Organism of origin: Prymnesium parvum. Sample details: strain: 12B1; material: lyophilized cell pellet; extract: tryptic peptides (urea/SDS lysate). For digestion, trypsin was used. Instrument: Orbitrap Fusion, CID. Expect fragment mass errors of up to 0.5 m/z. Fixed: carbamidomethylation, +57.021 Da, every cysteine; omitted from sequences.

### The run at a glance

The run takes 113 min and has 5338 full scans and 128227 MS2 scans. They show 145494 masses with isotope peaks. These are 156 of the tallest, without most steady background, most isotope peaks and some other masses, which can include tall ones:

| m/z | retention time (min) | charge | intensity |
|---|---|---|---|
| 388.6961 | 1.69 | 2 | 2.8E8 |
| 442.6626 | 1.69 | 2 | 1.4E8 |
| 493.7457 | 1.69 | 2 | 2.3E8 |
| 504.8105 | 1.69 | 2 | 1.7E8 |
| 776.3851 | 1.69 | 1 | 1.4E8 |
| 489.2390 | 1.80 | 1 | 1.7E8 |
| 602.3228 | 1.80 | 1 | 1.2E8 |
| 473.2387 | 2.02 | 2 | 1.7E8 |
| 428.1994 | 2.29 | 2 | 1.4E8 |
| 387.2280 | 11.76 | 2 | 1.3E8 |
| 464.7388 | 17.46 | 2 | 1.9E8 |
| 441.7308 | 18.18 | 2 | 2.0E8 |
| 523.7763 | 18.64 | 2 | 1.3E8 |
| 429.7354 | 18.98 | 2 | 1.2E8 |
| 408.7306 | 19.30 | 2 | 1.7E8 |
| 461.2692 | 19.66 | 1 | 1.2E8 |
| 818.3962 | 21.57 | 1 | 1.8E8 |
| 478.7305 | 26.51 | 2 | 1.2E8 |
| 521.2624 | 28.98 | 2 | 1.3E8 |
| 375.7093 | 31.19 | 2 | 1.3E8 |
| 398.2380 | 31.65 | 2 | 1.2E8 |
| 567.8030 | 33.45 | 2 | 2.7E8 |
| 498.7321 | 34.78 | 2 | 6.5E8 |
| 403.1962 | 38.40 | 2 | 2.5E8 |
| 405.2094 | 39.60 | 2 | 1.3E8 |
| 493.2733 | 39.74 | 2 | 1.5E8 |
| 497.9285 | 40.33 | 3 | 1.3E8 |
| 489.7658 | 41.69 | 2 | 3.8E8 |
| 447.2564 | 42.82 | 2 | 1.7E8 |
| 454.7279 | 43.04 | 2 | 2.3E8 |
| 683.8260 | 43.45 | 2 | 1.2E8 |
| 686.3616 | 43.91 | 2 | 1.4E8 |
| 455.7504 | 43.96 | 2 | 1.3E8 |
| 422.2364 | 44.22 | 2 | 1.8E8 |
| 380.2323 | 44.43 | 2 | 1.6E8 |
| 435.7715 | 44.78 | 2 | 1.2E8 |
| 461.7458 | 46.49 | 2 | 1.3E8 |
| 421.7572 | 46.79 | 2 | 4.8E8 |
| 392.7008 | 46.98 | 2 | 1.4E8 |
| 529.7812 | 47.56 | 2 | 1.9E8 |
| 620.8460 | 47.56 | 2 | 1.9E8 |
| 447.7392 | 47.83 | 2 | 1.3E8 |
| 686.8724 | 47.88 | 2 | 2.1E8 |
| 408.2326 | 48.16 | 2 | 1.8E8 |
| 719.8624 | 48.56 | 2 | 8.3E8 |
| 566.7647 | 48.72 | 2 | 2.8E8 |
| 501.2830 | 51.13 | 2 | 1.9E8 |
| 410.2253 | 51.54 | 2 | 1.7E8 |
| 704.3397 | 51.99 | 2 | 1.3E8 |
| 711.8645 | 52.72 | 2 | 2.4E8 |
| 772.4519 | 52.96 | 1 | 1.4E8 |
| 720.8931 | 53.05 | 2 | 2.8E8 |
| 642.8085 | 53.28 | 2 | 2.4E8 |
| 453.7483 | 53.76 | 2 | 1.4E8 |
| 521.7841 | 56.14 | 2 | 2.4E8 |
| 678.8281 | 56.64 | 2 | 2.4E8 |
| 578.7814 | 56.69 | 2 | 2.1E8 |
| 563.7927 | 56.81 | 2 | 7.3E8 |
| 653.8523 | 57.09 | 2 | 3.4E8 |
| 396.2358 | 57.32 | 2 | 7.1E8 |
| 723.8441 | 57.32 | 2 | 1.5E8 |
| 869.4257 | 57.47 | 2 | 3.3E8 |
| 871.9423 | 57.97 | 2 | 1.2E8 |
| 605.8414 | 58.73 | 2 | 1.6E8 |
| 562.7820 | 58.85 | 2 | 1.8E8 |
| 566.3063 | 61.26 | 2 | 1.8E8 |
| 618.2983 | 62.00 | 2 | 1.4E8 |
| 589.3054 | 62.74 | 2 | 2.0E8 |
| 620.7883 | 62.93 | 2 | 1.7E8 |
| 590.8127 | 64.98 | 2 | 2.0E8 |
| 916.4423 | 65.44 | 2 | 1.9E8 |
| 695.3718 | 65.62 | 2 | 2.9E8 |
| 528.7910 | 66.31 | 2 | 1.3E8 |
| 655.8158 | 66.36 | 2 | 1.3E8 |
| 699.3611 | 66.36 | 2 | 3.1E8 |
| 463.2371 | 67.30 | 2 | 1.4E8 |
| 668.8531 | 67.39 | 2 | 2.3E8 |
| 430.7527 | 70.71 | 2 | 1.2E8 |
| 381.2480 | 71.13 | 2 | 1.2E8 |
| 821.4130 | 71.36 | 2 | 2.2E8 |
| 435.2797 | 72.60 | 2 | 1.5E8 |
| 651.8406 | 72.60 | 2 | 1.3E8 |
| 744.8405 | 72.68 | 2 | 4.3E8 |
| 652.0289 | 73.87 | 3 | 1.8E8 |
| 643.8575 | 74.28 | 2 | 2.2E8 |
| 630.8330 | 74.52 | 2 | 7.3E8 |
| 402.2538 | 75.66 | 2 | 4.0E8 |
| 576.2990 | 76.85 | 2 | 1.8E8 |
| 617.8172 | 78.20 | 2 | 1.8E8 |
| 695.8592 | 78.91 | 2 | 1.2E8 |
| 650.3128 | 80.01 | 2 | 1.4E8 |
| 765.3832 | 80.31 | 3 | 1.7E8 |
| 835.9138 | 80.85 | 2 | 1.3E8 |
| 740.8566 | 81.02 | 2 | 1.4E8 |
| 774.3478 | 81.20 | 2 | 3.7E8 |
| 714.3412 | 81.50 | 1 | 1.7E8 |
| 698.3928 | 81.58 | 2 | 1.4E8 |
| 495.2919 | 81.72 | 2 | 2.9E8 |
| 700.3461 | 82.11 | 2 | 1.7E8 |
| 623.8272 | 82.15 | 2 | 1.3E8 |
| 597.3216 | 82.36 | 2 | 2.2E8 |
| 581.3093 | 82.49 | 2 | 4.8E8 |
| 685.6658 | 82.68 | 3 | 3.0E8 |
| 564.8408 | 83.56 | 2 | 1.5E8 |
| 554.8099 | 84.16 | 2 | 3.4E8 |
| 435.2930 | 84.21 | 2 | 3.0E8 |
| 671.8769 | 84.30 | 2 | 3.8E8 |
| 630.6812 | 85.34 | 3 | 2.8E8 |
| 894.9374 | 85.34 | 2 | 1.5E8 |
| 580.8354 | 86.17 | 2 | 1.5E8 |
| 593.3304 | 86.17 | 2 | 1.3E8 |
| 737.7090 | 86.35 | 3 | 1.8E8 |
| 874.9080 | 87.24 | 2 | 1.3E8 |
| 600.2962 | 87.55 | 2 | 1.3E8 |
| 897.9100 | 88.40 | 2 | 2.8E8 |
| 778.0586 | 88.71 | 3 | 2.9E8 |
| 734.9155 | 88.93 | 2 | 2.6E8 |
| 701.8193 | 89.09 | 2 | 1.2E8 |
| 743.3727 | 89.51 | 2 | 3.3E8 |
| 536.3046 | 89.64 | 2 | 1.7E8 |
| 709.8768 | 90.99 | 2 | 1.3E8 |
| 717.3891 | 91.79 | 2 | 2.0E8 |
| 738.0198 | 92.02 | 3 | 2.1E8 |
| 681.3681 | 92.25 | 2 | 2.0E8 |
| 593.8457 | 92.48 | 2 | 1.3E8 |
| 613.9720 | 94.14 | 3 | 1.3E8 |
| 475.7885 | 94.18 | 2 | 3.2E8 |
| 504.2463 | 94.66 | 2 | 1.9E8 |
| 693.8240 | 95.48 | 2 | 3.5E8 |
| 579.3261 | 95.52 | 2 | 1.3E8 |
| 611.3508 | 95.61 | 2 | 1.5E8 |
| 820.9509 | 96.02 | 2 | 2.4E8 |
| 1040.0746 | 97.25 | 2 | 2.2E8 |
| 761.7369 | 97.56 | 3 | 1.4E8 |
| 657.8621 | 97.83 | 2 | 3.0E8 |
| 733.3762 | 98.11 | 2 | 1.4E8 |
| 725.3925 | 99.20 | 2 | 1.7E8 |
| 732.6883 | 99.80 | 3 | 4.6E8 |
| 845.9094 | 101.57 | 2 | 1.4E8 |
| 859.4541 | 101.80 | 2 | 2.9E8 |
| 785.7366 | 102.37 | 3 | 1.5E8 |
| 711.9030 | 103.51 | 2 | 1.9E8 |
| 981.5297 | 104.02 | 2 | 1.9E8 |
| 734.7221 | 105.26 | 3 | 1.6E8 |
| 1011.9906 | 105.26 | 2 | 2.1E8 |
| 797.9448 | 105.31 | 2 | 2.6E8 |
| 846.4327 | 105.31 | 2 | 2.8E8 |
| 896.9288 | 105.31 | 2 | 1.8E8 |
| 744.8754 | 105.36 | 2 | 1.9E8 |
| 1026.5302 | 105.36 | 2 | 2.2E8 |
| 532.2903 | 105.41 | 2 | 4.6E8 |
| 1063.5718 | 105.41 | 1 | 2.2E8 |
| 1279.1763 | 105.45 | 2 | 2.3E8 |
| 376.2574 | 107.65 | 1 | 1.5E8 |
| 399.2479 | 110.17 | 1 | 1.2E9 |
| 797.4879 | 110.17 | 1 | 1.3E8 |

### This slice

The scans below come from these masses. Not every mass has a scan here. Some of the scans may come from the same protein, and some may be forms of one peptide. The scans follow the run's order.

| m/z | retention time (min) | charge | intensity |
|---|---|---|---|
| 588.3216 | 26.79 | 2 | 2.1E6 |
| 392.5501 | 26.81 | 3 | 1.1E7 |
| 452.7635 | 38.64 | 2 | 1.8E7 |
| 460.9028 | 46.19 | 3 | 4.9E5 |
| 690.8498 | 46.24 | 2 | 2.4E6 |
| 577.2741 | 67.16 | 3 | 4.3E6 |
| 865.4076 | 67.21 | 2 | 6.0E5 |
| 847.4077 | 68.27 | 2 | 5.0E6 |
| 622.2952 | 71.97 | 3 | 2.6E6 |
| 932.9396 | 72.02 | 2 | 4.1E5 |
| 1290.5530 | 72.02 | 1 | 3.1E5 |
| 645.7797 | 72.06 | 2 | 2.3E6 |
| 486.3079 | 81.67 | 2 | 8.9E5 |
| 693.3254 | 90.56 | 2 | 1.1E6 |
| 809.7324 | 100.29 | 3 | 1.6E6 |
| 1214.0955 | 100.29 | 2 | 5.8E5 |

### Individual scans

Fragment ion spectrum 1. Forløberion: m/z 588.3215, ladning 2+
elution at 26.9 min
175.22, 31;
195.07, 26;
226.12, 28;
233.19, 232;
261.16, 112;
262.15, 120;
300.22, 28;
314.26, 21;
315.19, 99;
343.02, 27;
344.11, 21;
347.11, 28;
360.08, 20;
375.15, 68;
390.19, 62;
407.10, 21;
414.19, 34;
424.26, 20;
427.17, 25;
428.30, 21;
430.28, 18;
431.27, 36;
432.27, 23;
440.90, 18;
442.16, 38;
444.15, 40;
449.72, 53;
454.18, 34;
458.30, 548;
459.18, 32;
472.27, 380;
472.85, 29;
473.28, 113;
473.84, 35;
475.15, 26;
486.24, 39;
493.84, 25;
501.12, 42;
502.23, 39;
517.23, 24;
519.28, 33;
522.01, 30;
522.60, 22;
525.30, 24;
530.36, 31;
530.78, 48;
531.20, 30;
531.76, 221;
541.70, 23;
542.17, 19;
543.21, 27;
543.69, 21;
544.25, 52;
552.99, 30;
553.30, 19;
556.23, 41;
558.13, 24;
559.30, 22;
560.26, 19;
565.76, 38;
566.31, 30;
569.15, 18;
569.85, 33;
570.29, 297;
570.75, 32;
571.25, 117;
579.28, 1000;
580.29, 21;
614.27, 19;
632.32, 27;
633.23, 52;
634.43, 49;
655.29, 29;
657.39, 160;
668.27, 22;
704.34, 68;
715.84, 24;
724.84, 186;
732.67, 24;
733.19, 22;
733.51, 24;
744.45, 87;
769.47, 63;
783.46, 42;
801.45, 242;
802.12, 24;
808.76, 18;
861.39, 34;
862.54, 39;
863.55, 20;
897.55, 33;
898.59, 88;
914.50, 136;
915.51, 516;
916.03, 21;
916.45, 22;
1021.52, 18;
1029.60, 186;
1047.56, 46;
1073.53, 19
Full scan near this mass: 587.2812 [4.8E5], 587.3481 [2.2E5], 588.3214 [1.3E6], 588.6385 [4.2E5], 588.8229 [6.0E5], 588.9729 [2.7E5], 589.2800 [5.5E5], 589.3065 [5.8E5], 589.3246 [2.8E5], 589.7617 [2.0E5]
Peak identities:
y2 +DK: 262.15
y4 +PI: 472.27
y6 +GK: 657.39
y7 +S: 744.45
y9 +NG: 915.51
y9++: 458.30
y10++ +F: 531.76
b2 +IF: 261.16
b4 +NG: 432.27
b5 +S: 519.28
b7 +GK: 704.34
b9 +PI: 914.50
b10 +D: 1029.60
b4-H2O: 414.19
a2: 233.19
a3: 347.11
y8 or b8: 801.45
p-H2O++: 579.28
Leading candidate: IFNGSGKPIDK
Probability correct: 0.99

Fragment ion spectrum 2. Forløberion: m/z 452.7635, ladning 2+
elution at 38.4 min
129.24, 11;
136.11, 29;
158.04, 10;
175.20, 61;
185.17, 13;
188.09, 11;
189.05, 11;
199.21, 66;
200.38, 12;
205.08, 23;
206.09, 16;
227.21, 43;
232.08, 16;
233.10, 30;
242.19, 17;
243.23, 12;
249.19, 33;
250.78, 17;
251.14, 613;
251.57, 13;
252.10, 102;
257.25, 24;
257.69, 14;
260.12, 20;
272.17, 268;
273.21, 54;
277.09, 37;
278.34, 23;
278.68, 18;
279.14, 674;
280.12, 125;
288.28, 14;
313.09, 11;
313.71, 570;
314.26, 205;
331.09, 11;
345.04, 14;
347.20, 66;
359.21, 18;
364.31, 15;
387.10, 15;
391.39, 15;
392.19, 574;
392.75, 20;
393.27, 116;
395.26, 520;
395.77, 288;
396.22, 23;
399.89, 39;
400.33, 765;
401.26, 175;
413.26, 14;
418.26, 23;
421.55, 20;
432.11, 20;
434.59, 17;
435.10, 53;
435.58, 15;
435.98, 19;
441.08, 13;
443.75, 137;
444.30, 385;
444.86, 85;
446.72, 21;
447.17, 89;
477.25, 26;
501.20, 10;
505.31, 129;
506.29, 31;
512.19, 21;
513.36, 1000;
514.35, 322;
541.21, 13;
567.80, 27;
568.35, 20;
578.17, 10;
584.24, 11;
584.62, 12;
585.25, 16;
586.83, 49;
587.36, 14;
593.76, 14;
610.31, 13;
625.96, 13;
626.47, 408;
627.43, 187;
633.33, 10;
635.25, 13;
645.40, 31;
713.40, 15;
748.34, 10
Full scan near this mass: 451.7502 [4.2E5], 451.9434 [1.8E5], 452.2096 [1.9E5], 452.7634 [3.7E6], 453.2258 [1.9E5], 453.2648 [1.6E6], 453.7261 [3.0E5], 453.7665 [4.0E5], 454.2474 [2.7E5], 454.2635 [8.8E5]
Peak identities:
y1 +R: 175.20
y2 +P: 272.17
y3 +K: 400.33
y4 +I: 513.36
y4++: 257.25
y5 +L: 626.47
y5++: 313.71
y6++ +Y: 395.26
b2 +DY: 279.14
b3 +L: 392.19
b4 +I: 505.31
a2: 251.14
p-H2O++: 443.75
imm. Y: 136.11
y3 iso1: 401.26
b4 iso1: 506.29
y4 iso1: 514.35
y5 iso1: 627.43
Leading candidate: DYLIKPR
Probability correct: 0.99

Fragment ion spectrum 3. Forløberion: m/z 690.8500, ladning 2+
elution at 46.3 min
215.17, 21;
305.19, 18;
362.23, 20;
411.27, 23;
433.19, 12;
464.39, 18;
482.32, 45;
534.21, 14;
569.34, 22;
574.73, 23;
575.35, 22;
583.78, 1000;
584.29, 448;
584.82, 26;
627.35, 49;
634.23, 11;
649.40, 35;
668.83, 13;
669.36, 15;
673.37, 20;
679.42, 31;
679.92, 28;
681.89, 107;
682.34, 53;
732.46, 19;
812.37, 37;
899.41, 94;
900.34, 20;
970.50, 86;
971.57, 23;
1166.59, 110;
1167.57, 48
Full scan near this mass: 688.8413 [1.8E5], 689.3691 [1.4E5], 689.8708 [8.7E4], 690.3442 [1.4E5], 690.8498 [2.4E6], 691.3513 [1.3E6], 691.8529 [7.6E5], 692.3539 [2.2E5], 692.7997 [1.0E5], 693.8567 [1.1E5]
Peak identities:
y3 +SAK: 305.19
y4 +G: 362.23
y5 +A: 433.19
y6 +T: 534.21
y7 +D: 649.40
y8 +Y: 812.37
y9 +S: 899.41
y10 +A: 970.50
y12 +PV: 1166.59
y12++: 583.78
b2 +LT: 215.17
b4 +PV: 411.27
b5 +A: 482.32
b6 +S: 569.34
b7 +Y: 732.46
b5-H2O: 464.39
p-H2O++: 681.89
y9 iso1: 900.34
y10 iso1: 971.57
y12 iso1: 1167.57
Leading candidate: LTPVASYDTAGSAK
Probability correct: 0.99

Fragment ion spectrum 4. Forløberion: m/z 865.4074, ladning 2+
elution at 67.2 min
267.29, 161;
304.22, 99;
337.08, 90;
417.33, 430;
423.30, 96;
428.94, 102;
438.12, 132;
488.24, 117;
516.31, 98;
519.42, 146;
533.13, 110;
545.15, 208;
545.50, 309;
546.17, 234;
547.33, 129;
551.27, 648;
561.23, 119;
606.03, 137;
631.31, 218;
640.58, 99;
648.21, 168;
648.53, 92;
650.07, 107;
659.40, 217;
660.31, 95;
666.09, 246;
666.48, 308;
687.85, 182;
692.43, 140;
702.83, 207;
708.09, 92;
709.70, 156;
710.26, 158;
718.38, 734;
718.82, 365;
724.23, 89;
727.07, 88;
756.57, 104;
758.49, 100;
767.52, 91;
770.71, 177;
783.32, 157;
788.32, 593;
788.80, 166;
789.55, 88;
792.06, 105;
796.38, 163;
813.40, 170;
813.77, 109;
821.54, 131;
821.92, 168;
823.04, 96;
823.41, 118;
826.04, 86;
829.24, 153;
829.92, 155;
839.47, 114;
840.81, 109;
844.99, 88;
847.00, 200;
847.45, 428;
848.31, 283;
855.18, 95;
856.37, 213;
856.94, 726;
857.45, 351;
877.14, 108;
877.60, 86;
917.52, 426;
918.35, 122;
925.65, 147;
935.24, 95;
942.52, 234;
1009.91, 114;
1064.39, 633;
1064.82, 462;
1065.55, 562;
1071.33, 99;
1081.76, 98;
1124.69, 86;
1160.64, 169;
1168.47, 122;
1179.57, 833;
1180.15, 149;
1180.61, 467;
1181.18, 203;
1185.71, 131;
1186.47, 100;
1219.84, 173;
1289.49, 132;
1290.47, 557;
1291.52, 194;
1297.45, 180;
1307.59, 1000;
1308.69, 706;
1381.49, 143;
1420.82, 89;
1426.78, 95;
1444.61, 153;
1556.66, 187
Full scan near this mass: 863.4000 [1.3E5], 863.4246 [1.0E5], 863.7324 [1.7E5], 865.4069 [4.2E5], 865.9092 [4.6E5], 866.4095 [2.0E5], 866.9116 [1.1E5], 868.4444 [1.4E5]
Peak identities:
y2 +ER: 304.22
y3 +L: 417.33
y4 +A: 488.24
y5 +G: 545.50
y6 +N: 659.40
y7 +E: 788.32
y8 +E: 917.52
y9 +F: 1064.39
y10 +D: 1179.57
y11 +Q: 1307.59
y12++ +K: 718.38
y13++ +F: 792.06
b3 +FFK: 423.30
b4 +Q: 551.27
b5 +D: 666.48
b6 +F: 813.40
b7 +E: 942.52
b8 +E: 1071.33
b9 +N: 1185.71
b12 +GAL: 1426.78
b6-NH3: 796.38
b9-NH3: 1168.47
a2: 267.29
p-H2O++: 856.37
y6 iso1: 660.31
y8 iso1: 918.35
y11 iso1: 1308.69
Leading candidate: FFKQDFEENGALER
Probability correct: 0.99

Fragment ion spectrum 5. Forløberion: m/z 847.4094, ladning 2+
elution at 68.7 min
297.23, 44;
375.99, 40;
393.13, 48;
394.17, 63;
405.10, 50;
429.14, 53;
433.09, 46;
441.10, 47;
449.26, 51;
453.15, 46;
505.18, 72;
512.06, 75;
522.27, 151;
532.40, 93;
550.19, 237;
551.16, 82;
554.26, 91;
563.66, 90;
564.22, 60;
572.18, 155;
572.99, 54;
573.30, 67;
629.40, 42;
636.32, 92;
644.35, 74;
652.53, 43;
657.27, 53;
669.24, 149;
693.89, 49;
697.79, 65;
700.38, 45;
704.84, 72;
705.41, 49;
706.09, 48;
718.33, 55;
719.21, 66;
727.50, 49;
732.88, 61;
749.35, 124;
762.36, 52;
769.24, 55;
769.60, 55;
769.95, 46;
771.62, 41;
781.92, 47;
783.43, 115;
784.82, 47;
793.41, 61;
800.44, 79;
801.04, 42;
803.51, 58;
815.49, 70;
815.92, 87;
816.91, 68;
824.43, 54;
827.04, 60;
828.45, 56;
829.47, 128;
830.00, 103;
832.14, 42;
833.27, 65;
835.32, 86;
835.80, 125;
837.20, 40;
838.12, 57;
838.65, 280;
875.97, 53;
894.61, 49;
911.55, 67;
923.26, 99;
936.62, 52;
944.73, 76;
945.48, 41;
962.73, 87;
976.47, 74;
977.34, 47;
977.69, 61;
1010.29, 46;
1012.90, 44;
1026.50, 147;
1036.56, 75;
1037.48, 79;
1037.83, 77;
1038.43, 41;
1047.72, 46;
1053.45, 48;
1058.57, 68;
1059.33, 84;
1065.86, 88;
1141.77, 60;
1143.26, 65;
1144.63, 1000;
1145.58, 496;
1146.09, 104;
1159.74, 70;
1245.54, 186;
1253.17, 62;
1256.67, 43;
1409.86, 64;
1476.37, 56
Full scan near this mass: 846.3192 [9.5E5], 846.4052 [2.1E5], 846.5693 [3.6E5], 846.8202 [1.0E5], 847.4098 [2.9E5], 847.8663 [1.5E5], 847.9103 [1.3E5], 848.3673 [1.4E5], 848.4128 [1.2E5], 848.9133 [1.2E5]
Peak identities:
y6: 636.32
y7 +I: 749.35
y9 +QV: 976.47
y11 +PA: 1144.63
y12 +T: 1245.54
b4: 449.26
b5 +T: 550.19
b7 +PA: 718.33
b9 +QV: 945.48
b10 +I: 1058.57
b5-H2O: 532.40
b6-H2O: 629.40
b7-H2O: 700.38
b8-H2O: 828.45
b8-NH3: 829.47
a5: 522.27
p-H2O++: 838.65
b5 iso1: 551.16
y9 iso1: 977.34
y11 iso1: 1145.58
Leading candidate: GVEYTPAQVICSNGAK
Probability correct: 0.99

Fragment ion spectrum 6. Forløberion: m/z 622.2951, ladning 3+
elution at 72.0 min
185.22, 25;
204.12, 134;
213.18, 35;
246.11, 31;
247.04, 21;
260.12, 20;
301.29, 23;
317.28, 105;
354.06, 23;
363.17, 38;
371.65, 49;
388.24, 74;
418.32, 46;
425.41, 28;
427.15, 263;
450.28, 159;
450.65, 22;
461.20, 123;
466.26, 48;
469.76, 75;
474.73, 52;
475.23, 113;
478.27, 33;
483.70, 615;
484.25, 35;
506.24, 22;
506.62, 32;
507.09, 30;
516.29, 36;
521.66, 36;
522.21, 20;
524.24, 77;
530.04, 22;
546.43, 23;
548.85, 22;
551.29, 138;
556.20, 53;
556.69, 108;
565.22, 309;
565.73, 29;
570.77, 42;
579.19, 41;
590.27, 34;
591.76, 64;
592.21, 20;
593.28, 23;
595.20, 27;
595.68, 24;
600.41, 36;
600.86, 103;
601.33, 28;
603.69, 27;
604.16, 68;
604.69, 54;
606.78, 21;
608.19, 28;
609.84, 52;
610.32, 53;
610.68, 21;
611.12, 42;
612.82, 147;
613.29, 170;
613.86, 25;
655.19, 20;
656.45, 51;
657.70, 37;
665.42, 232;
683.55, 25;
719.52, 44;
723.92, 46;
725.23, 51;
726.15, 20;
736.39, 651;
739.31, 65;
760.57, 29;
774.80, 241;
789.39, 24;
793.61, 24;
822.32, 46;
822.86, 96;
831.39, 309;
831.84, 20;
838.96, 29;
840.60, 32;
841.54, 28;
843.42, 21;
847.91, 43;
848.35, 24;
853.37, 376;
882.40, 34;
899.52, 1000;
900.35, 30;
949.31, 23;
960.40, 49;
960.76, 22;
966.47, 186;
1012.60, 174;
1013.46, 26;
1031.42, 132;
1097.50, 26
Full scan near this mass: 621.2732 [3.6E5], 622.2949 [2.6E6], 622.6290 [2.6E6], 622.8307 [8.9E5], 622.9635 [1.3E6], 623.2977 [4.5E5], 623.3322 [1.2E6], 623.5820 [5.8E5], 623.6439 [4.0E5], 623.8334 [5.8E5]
Peak identities:
y2 +GK: 204.12
y3 +I: 317.28
y4 +A: 388.24
y5 +Y: 551.29
y6 +N: 665.42
y7 +A: 736.39
y8 +Y: 899.52
y8++: 450.28
y9 +L: 1012.60
b5: 524.24
b7 +SN: 725.23
b8 +Q: 853.37
b8++: 427.15
b9 +L: 966.47
b9++: 483.70
b10++ +Y: 565.22
b11++ +A: 600.86
b13++ +NY: 739.31
b14++ +A: 774.80
b15++ +I: 831.39
b5-H2O: 506.24
b6-H2O: 593.28
b10-H2O++ or b10-NH3++: 556.69
b15-NH3++ or b15-H2O++: 822.86
b7 iso1: 726.15
y8 iso1: 900.35
y9 iso1: 1013.46
Leading candidate: DHGDVSNQLYANYAIGK
Probability correct: 0.99

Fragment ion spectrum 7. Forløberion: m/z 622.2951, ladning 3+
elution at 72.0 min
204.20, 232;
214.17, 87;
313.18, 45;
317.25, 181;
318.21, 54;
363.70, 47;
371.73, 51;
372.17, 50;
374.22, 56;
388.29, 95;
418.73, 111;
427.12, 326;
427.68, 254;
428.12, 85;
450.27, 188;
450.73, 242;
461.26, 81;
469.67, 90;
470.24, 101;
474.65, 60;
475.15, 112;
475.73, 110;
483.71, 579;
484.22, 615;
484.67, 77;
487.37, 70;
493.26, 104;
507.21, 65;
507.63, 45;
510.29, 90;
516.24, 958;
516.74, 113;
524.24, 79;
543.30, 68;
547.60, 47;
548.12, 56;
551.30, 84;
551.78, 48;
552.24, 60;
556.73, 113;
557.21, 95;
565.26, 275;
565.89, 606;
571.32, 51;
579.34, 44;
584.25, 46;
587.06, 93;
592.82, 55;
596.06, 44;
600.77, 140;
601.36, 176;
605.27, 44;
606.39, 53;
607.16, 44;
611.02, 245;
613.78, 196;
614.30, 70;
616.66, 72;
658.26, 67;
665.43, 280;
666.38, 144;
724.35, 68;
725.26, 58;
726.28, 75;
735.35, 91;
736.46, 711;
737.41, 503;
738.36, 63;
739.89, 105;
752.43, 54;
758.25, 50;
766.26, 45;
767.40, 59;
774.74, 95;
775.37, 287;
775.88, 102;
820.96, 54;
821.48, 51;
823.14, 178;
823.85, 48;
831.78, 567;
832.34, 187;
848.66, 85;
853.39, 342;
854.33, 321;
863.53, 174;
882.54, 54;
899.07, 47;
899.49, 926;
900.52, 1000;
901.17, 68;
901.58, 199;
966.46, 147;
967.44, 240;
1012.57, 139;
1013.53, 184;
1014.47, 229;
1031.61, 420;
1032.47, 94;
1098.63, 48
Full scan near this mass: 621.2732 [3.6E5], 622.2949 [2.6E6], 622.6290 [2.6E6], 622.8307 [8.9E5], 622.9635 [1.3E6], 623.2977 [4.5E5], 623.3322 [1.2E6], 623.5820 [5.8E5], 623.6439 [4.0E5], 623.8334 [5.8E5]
The same precursor as scan 6 and at about the same time. The peaks in common include that scan's y3, y4, y5, y6, y7, y8, y8++ and y9.
Peak identities:
y2 +GK: 204.20
y3 +I: 317.25
y4 +A: 388.29
y5 +Y: 551.30
y6 +N: 665.43
y7 +A: 736.46
y8 +Y: 899.49
y8++: 450.27
y9 +L: 1012.57
b5: 524.24
b8 +SNQ: 853.39
b8++: 427.12
b9 +L: 966.46
b9++: 483.71
b10++ +Y: 565.26
b11++ +A: 600.77
b14++ +NYA: 774.74
b15++ +I: 831.78
y6 iso1: 666.38
Leading candidate: DHGDVSNQLYANYAIGK
Probability correct: 0.99

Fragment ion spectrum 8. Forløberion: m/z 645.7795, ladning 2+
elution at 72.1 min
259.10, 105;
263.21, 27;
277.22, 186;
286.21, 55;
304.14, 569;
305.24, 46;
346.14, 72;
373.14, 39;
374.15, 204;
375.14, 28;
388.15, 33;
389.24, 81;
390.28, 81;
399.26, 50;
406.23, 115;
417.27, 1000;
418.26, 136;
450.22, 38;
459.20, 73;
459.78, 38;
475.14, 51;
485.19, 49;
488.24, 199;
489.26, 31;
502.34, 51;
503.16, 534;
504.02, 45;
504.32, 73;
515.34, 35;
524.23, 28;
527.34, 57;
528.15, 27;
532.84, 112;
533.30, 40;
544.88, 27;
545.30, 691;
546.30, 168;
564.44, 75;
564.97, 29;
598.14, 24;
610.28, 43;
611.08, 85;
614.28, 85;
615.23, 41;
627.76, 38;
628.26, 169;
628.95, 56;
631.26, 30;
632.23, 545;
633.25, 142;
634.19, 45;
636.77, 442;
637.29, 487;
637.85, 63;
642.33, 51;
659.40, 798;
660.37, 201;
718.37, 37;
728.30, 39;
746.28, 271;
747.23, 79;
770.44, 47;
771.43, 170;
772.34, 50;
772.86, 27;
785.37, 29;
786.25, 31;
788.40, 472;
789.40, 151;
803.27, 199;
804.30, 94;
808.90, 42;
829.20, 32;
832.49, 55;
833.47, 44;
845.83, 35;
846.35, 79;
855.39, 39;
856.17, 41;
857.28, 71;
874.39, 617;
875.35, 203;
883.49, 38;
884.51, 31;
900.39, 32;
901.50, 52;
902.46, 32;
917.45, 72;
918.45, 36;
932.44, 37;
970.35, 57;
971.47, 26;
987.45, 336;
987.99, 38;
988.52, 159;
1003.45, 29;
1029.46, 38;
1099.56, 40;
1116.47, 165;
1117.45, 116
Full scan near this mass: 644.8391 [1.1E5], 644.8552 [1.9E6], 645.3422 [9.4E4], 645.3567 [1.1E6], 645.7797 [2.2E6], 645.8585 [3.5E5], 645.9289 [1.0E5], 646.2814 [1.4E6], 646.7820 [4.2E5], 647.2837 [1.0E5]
Against scan 4, this peptide measures about 439.26 Da lighter. Recurring here: that scan's y2, y3, y4, y5, y6, y7 and y8. Moved by the same mass: that scan's b6 to 374.15 (b3 here), b7 to 503.16 (b4 here), b8 to 632.23 (b5 here), b9 to 746.28 (b6 here), b12 to 987.45 (b9 here).
Peak identities:
y2 +ER: 304.14
y3 +L: 417.27
y4 +A: 488.24
y5 +G: 545.30
y6 +N: 659.40
y7 +E: 788.40
y8 +E: 917.45
y9++ +F: 532.84
b3 +[-17.0265]-QDF: 374.15
b4 +E: 503.16
b5 +E: 632.23
b6 +N: 746.28
b7 +G: 803.27
b8 +A: 874.39
b9 +L: 987.45
b10 +E: 1116.47
y3-H2O: 399.26
y5-H2O: 527.34
y6-NH3: 642.33
y7-H2O: 770.44
y7-NH3: 771.43
y8-NH3: 900.39
b4-H2O: 485.19
b5-H2O: 614.28
b6-H2O: 728.30
b7-H2O: 785.37
b7-NH3: 786.25
b8-NH3: 857.28
b9-NH3: 970.35
a3: 346.14
a4: 475.14
a8: 846.35
p-H2O++: 636.77
b3 iso1: 375.14
y3 iso1: 418.26
y4 iso1: 489.26
b4 iso1: 504.02
y5-H2O iso1: 528.15
y5 iso1: 546.30
b5 iso1: 633.25
y6 iso1: 660.37
b6 iso1: 747.23
y7-NH3 iso1: 772.34
y7 iso1: 789.40
b7 iso1: 804.30
b8 iso1: 875.35
y8 iso1: 918.45
b9-NH3 iso1: 971.47
b10 iso1: 1117.45
Leading candidate: [-17.0265]-QDFEENGALER
Probability correct: 0.99

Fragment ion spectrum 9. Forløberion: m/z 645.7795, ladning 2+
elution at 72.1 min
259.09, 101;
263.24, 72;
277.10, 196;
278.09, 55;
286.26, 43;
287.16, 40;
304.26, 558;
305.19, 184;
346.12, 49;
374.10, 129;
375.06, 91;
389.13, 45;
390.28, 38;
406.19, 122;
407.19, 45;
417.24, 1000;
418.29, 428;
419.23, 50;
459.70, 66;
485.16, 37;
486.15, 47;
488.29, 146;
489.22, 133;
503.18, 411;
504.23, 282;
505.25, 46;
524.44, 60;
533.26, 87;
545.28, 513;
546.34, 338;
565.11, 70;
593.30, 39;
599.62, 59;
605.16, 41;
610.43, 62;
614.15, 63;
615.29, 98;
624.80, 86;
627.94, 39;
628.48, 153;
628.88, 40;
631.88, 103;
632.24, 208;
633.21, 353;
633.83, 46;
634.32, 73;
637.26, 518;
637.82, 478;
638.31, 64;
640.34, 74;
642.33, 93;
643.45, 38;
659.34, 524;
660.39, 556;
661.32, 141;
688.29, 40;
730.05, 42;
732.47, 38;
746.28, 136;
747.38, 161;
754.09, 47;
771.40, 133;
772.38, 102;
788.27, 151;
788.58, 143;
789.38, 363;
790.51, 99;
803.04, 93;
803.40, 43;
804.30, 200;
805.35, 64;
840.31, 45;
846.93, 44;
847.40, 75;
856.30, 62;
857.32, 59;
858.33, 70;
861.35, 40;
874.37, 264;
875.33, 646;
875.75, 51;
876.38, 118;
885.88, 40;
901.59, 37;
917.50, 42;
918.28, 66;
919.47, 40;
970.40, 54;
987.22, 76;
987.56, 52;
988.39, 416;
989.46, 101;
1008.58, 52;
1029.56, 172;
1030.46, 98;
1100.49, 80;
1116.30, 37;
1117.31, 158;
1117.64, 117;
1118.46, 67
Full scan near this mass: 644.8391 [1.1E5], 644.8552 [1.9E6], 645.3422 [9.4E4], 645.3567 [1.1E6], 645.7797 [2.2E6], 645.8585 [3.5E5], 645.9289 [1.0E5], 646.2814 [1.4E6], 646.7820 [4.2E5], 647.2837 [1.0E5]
The same precursor as scan 8 and at about the same time. Recurring here: that scan's b8, y2, y3, y4, y5, y6, y7 and y8.
Peak identities:
y2 +ER: 304.26
y3 +L: 417.24
y4 +A: 488.29
y5 +G: 545.28
y6 +N: 659.34
y7 +E: 788.27
y8 +E: 917.50
b3 +[-17.0265]-QDF: 374.10
b4 +E: 503.18
b5 +E: 632.24
b6 +N: 746.28
b7 +G: 803.40
b8 +A: 874.37
y6-NH3: 642.33
y7-NH3: 771.40
b4-H2O: 485.16
b4-NH3: 486.15
b5-H2O: 614.15
b5-NH3: 615.29
b8-H2O: 856.30
b9-NH3: 970.40
a3: 346.12
p-H2O++: 637.26
y6-NH3 iso1: 643.45
Leading candidate: [-17.0265]-QDFEENGALER
Probability correct: 0.99

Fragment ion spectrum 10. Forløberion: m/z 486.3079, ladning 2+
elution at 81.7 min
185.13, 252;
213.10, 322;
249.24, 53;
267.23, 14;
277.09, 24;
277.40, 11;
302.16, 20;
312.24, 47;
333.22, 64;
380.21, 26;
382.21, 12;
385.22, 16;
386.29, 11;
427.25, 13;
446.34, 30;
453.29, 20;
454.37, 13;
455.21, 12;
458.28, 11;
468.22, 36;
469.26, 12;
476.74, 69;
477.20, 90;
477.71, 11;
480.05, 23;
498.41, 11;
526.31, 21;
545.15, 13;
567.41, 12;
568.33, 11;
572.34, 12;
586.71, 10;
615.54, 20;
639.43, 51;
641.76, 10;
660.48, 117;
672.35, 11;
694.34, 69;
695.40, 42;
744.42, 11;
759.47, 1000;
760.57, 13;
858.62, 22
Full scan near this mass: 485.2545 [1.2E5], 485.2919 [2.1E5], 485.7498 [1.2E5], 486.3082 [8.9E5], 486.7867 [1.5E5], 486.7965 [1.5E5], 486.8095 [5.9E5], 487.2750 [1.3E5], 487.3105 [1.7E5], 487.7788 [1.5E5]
Peak identities:
y3 +SVK: 333.22
y4 +L: 446.34
y6 +DV: 660.48
y7 +V: 759.47
y7++: 380.21
y8 +V: 858.62
b2 +LV: 213.10
b3 +V: 312.24
b5 +DV: 526.31
b6 +L: 639.43
a2: 185.13
p-H2O++: 477.20
y7 iso1: 760.57
Leading candidate: LVVDVLSVK
Probability correct: 0.99

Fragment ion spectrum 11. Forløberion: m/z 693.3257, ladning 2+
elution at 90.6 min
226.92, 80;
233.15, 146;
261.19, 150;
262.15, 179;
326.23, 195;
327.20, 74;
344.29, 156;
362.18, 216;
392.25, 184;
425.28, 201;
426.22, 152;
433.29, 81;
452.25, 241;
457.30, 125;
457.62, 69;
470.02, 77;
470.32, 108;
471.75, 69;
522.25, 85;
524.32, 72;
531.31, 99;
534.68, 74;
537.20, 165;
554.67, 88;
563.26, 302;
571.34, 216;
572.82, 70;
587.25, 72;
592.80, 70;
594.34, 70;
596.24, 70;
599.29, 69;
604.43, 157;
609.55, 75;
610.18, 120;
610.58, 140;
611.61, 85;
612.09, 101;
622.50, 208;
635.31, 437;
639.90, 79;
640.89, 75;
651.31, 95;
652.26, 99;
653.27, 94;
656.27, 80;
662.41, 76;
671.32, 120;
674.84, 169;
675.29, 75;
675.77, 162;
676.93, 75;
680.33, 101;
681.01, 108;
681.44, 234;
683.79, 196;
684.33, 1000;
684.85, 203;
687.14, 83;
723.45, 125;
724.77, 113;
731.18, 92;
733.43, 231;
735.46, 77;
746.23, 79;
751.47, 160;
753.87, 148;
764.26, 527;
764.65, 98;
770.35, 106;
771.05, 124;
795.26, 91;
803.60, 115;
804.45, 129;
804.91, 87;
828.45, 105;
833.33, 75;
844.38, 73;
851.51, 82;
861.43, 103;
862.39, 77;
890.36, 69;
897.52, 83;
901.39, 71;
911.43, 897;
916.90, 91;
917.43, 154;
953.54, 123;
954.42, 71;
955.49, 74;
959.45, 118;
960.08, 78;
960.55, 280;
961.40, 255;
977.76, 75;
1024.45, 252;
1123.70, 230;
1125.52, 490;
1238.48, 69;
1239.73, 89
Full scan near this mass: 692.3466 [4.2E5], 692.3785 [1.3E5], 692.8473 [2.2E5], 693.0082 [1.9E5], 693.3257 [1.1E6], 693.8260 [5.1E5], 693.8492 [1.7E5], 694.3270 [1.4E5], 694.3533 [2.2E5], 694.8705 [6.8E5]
Peak identities:
y3 +GCR: 392.25
y5 +NE: 635.31
y6 +E: 764.26
y7 +F: 911.43
y8 +L: 1024.45
y9 +T: 1125.52
y9++: 563.26
y10 +L: 1238.48
b2 +FL: 261.19
b3 +T: 362.18
b5 +LF: 622.50
b6 +E: 751.47
y6-H2O: 746.23
b3-H2O: 344.29
b4-H2O: 457.30
b5-H2O: 604.43
b6-H2O: 733.43
a2: 233.15
a5: 594.34
a6: 723.45
p-H2O++: 684.33
Leading candidate: FLTLFENEGCR
Probability correct: 0.99

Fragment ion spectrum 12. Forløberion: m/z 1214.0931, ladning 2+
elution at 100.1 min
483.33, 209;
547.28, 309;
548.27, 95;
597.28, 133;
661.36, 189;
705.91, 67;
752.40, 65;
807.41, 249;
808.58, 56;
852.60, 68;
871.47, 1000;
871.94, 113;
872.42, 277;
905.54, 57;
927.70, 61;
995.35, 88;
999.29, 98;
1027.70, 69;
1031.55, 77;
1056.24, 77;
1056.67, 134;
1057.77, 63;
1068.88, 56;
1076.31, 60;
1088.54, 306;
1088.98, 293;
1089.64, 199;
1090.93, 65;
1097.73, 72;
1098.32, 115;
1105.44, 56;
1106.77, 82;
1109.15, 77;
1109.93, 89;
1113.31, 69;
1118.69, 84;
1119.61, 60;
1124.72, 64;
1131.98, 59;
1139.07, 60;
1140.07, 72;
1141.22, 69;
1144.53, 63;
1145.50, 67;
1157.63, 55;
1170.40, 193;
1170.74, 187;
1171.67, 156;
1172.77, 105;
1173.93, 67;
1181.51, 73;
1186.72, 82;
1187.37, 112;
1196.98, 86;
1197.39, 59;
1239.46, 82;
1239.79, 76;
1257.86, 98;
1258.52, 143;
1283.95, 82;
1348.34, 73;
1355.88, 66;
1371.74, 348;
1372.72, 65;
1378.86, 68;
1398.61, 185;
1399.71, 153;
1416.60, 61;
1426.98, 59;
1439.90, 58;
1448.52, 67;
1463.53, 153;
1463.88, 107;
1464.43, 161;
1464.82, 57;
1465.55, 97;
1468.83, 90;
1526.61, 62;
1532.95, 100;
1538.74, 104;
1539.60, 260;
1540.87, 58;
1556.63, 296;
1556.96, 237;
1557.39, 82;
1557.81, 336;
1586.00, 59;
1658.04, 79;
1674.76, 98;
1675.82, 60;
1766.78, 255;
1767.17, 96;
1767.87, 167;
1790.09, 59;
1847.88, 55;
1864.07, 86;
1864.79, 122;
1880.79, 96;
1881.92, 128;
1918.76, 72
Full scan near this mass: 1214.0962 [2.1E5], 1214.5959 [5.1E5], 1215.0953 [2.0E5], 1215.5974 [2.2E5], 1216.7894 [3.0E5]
Peak identities:
y4: 547.28
y5 +N: 661.36
y7 +PI: 871.47
y8 +Q: 999.29
y9 +G: 1056.67
y10 +N: 1170.40
y12 +DI: 1398.61
y14 +YL: 1674.76
b11: 1144.53
b12 +I: 1257.86
b13 +N: 1371.74
b15 +GQ: 1556.63
b17 +PI: 1766.78
b18 +N: 1880.79
b12-H2O: 1239.79
b15-H2O: 1538.74
b18-NH3: 1864.07
y4 iso1: 548.27
y9 iso1: 1057.77
b13 iso1: 1372.72
y12 iso1: 1399.71
y14 iso1: 1675.82
b18 iso1: 1881.92
Leading candidate: GPAVLAEDYLDINGQPINPQM[+15.9949]R
Probability correct: 0.99

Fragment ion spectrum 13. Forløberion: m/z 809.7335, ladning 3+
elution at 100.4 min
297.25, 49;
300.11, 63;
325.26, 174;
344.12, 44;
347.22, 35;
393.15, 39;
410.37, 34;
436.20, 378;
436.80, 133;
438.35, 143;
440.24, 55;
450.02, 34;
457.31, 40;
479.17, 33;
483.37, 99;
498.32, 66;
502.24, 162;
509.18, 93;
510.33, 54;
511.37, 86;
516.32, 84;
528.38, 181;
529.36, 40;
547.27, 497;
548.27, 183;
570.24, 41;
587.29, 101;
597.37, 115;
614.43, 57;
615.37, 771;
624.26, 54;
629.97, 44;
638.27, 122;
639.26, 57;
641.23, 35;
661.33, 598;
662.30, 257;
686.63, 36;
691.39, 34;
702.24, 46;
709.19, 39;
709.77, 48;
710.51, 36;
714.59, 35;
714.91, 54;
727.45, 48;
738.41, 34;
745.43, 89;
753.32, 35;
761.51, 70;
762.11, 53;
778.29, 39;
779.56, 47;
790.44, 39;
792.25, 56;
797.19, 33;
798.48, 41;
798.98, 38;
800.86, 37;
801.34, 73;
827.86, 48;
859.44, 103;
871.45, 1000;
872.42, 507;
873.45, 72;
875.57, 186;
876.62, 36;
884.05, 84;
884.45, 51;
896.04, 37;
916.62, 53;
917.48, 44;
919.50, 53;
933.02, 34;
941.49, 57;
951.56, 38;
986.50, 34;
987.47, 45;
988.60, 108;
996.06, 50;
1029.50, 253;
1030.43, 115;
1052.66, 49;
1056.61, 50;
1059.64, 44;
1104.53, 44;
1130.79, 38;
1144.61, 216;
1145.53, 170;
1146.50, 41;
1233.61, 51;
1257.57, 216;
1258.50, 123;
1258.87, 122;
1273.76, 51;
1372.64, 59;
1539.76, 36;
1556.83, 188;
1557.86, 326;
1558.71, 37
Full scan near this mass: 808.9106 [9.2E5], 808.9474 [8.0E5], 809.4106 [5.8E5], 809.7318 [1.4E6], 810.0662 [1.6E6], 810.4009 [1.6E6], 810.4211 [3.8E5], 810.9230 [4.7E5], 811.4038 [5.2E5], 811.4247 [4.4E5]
The same neutral mass as scan 12, at another charge and at about the same time. Recurring here: that scan's b11, b12, b15, y4, y5, y7 and y9.
Peak identities:
y4: 547.27
y5 +N: 661.33
y7 +PI: 871.45
y7++: 436.20
y9 +GQ: 1056.61
b4: 325.26
b5 +L: 438.35
b6 +A: 509.18
b7 +E: 638.27
b8 +D: 753.32
b10 +YL: 1029.50
b11 +D: 1144.61
b12 +I: 1257.57
b14++ +NG: 714.91
b15 +Q: 1556.83
b17++ +PI: 884.05
b15-NH3: 1539.76
a4: 297.25
y4 iso1: 548.27
b7 iso1: 639.26
y5 iso1: 662.30
y7 iso1: 872.42
b10 iso1: 1030.43
b11 iso1: 1145.53
b12 iso1: 1258.50
Leading candidate: GPAVLAEDYLDINGQPINPQM[+15.9949]R
Probability correct: 0.99

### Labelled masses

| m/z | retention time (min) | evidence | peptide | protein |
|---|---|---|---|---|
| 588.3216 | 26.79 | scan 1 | IFNGSGKPIDK | Vacuolar proton pump subunit B (A0AB34JWJ6) |
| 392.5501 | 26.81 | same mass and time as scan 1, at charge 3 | IFNGSGKPIDK | Vacuolar proton pump subunit B (A0AB34JWJ6) |
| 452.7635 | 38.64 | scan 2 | DYLIKPR | Vacuolar proton pump subunit B (A0AB34JWJ6) |
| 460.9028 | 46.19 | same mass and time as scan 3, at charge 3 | LTPVASYDTAGSAK | Prephenate dehydratase (A0AB34IK56) |
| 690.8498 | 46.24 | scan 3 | LTPVASYDTAGSAK | Prephenate dehydratase (A0AB34IK56) |
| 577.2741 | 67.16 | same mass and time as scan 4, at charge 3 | FFKQDFEENGALER | Vacuolar proton pump subunit B (A0AB34JWJ6) |
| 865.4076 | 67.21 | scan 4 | FFKQDFEENGALER | Vacuolar proton pump subunit B (A0AB34JWJ6) |
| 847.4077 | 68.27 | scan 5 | GVEYTPAQVICSNGAK | Prephenate dehydratase (A0AB34IK56) |
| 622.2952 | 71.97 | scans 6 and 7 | DHGDVSNQLYANYAIGK | Vacuolar proton pump subunit B (A0AB34JWJ6) |
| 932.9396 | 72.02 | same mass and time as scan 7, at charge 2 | DHGDVSNQLYANYAIGK | Vacuolar proton pump subunit B (A0AB34JWJ6) |
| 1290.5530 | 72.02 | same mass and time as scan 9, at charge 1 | [-17.0265]-QDFEENGALER | Vacuolar proton pump subunit B (A0AB34JWJ6) |
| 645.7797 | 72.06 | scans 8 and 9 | [-17.0265]-QDFEENGALER | Vacuolar proton pump subunit B (A0AB34JWJ6) |
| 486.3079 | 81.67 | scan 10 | LVVDVLSVK | Prephenate dehydratase (A0AB34IK56) |
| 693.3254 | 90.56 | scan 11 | FLTLFENEGCR | Prephenate dehydratase (A0AB34IK56) |
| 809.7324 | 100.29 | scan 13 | GPAVLAEDYLDINGQPINPQM[+15.9949]R | Vacuolar proton pump subunit B (A0AB34JWJ6) |
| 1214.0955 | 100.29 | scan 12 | GPAVLAEDYLDINGQPINPQM[+15.9949]R | Vacuolar proton pump subunit B (A0AB34JWJ6) |

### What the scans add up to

- Scans 1, 2, 4, 6, 7, 8, 9, 12 and 13: 6 peptides of Vacuolar proton pump subunit B (AB1Y20_020079, A0AB34JWJ6). These scans cover residues 13-19, 106-138, 220-233 and 391-407 of its 485 residues.
- Scans 3, 5, 10 and 11: 4 peptides of Prephenate dehydratase (AB1Y20_011831, A0AB34IK56). These scans cover residues 126-139, 427-435, 489-499 and 685-700 of its 997 residues.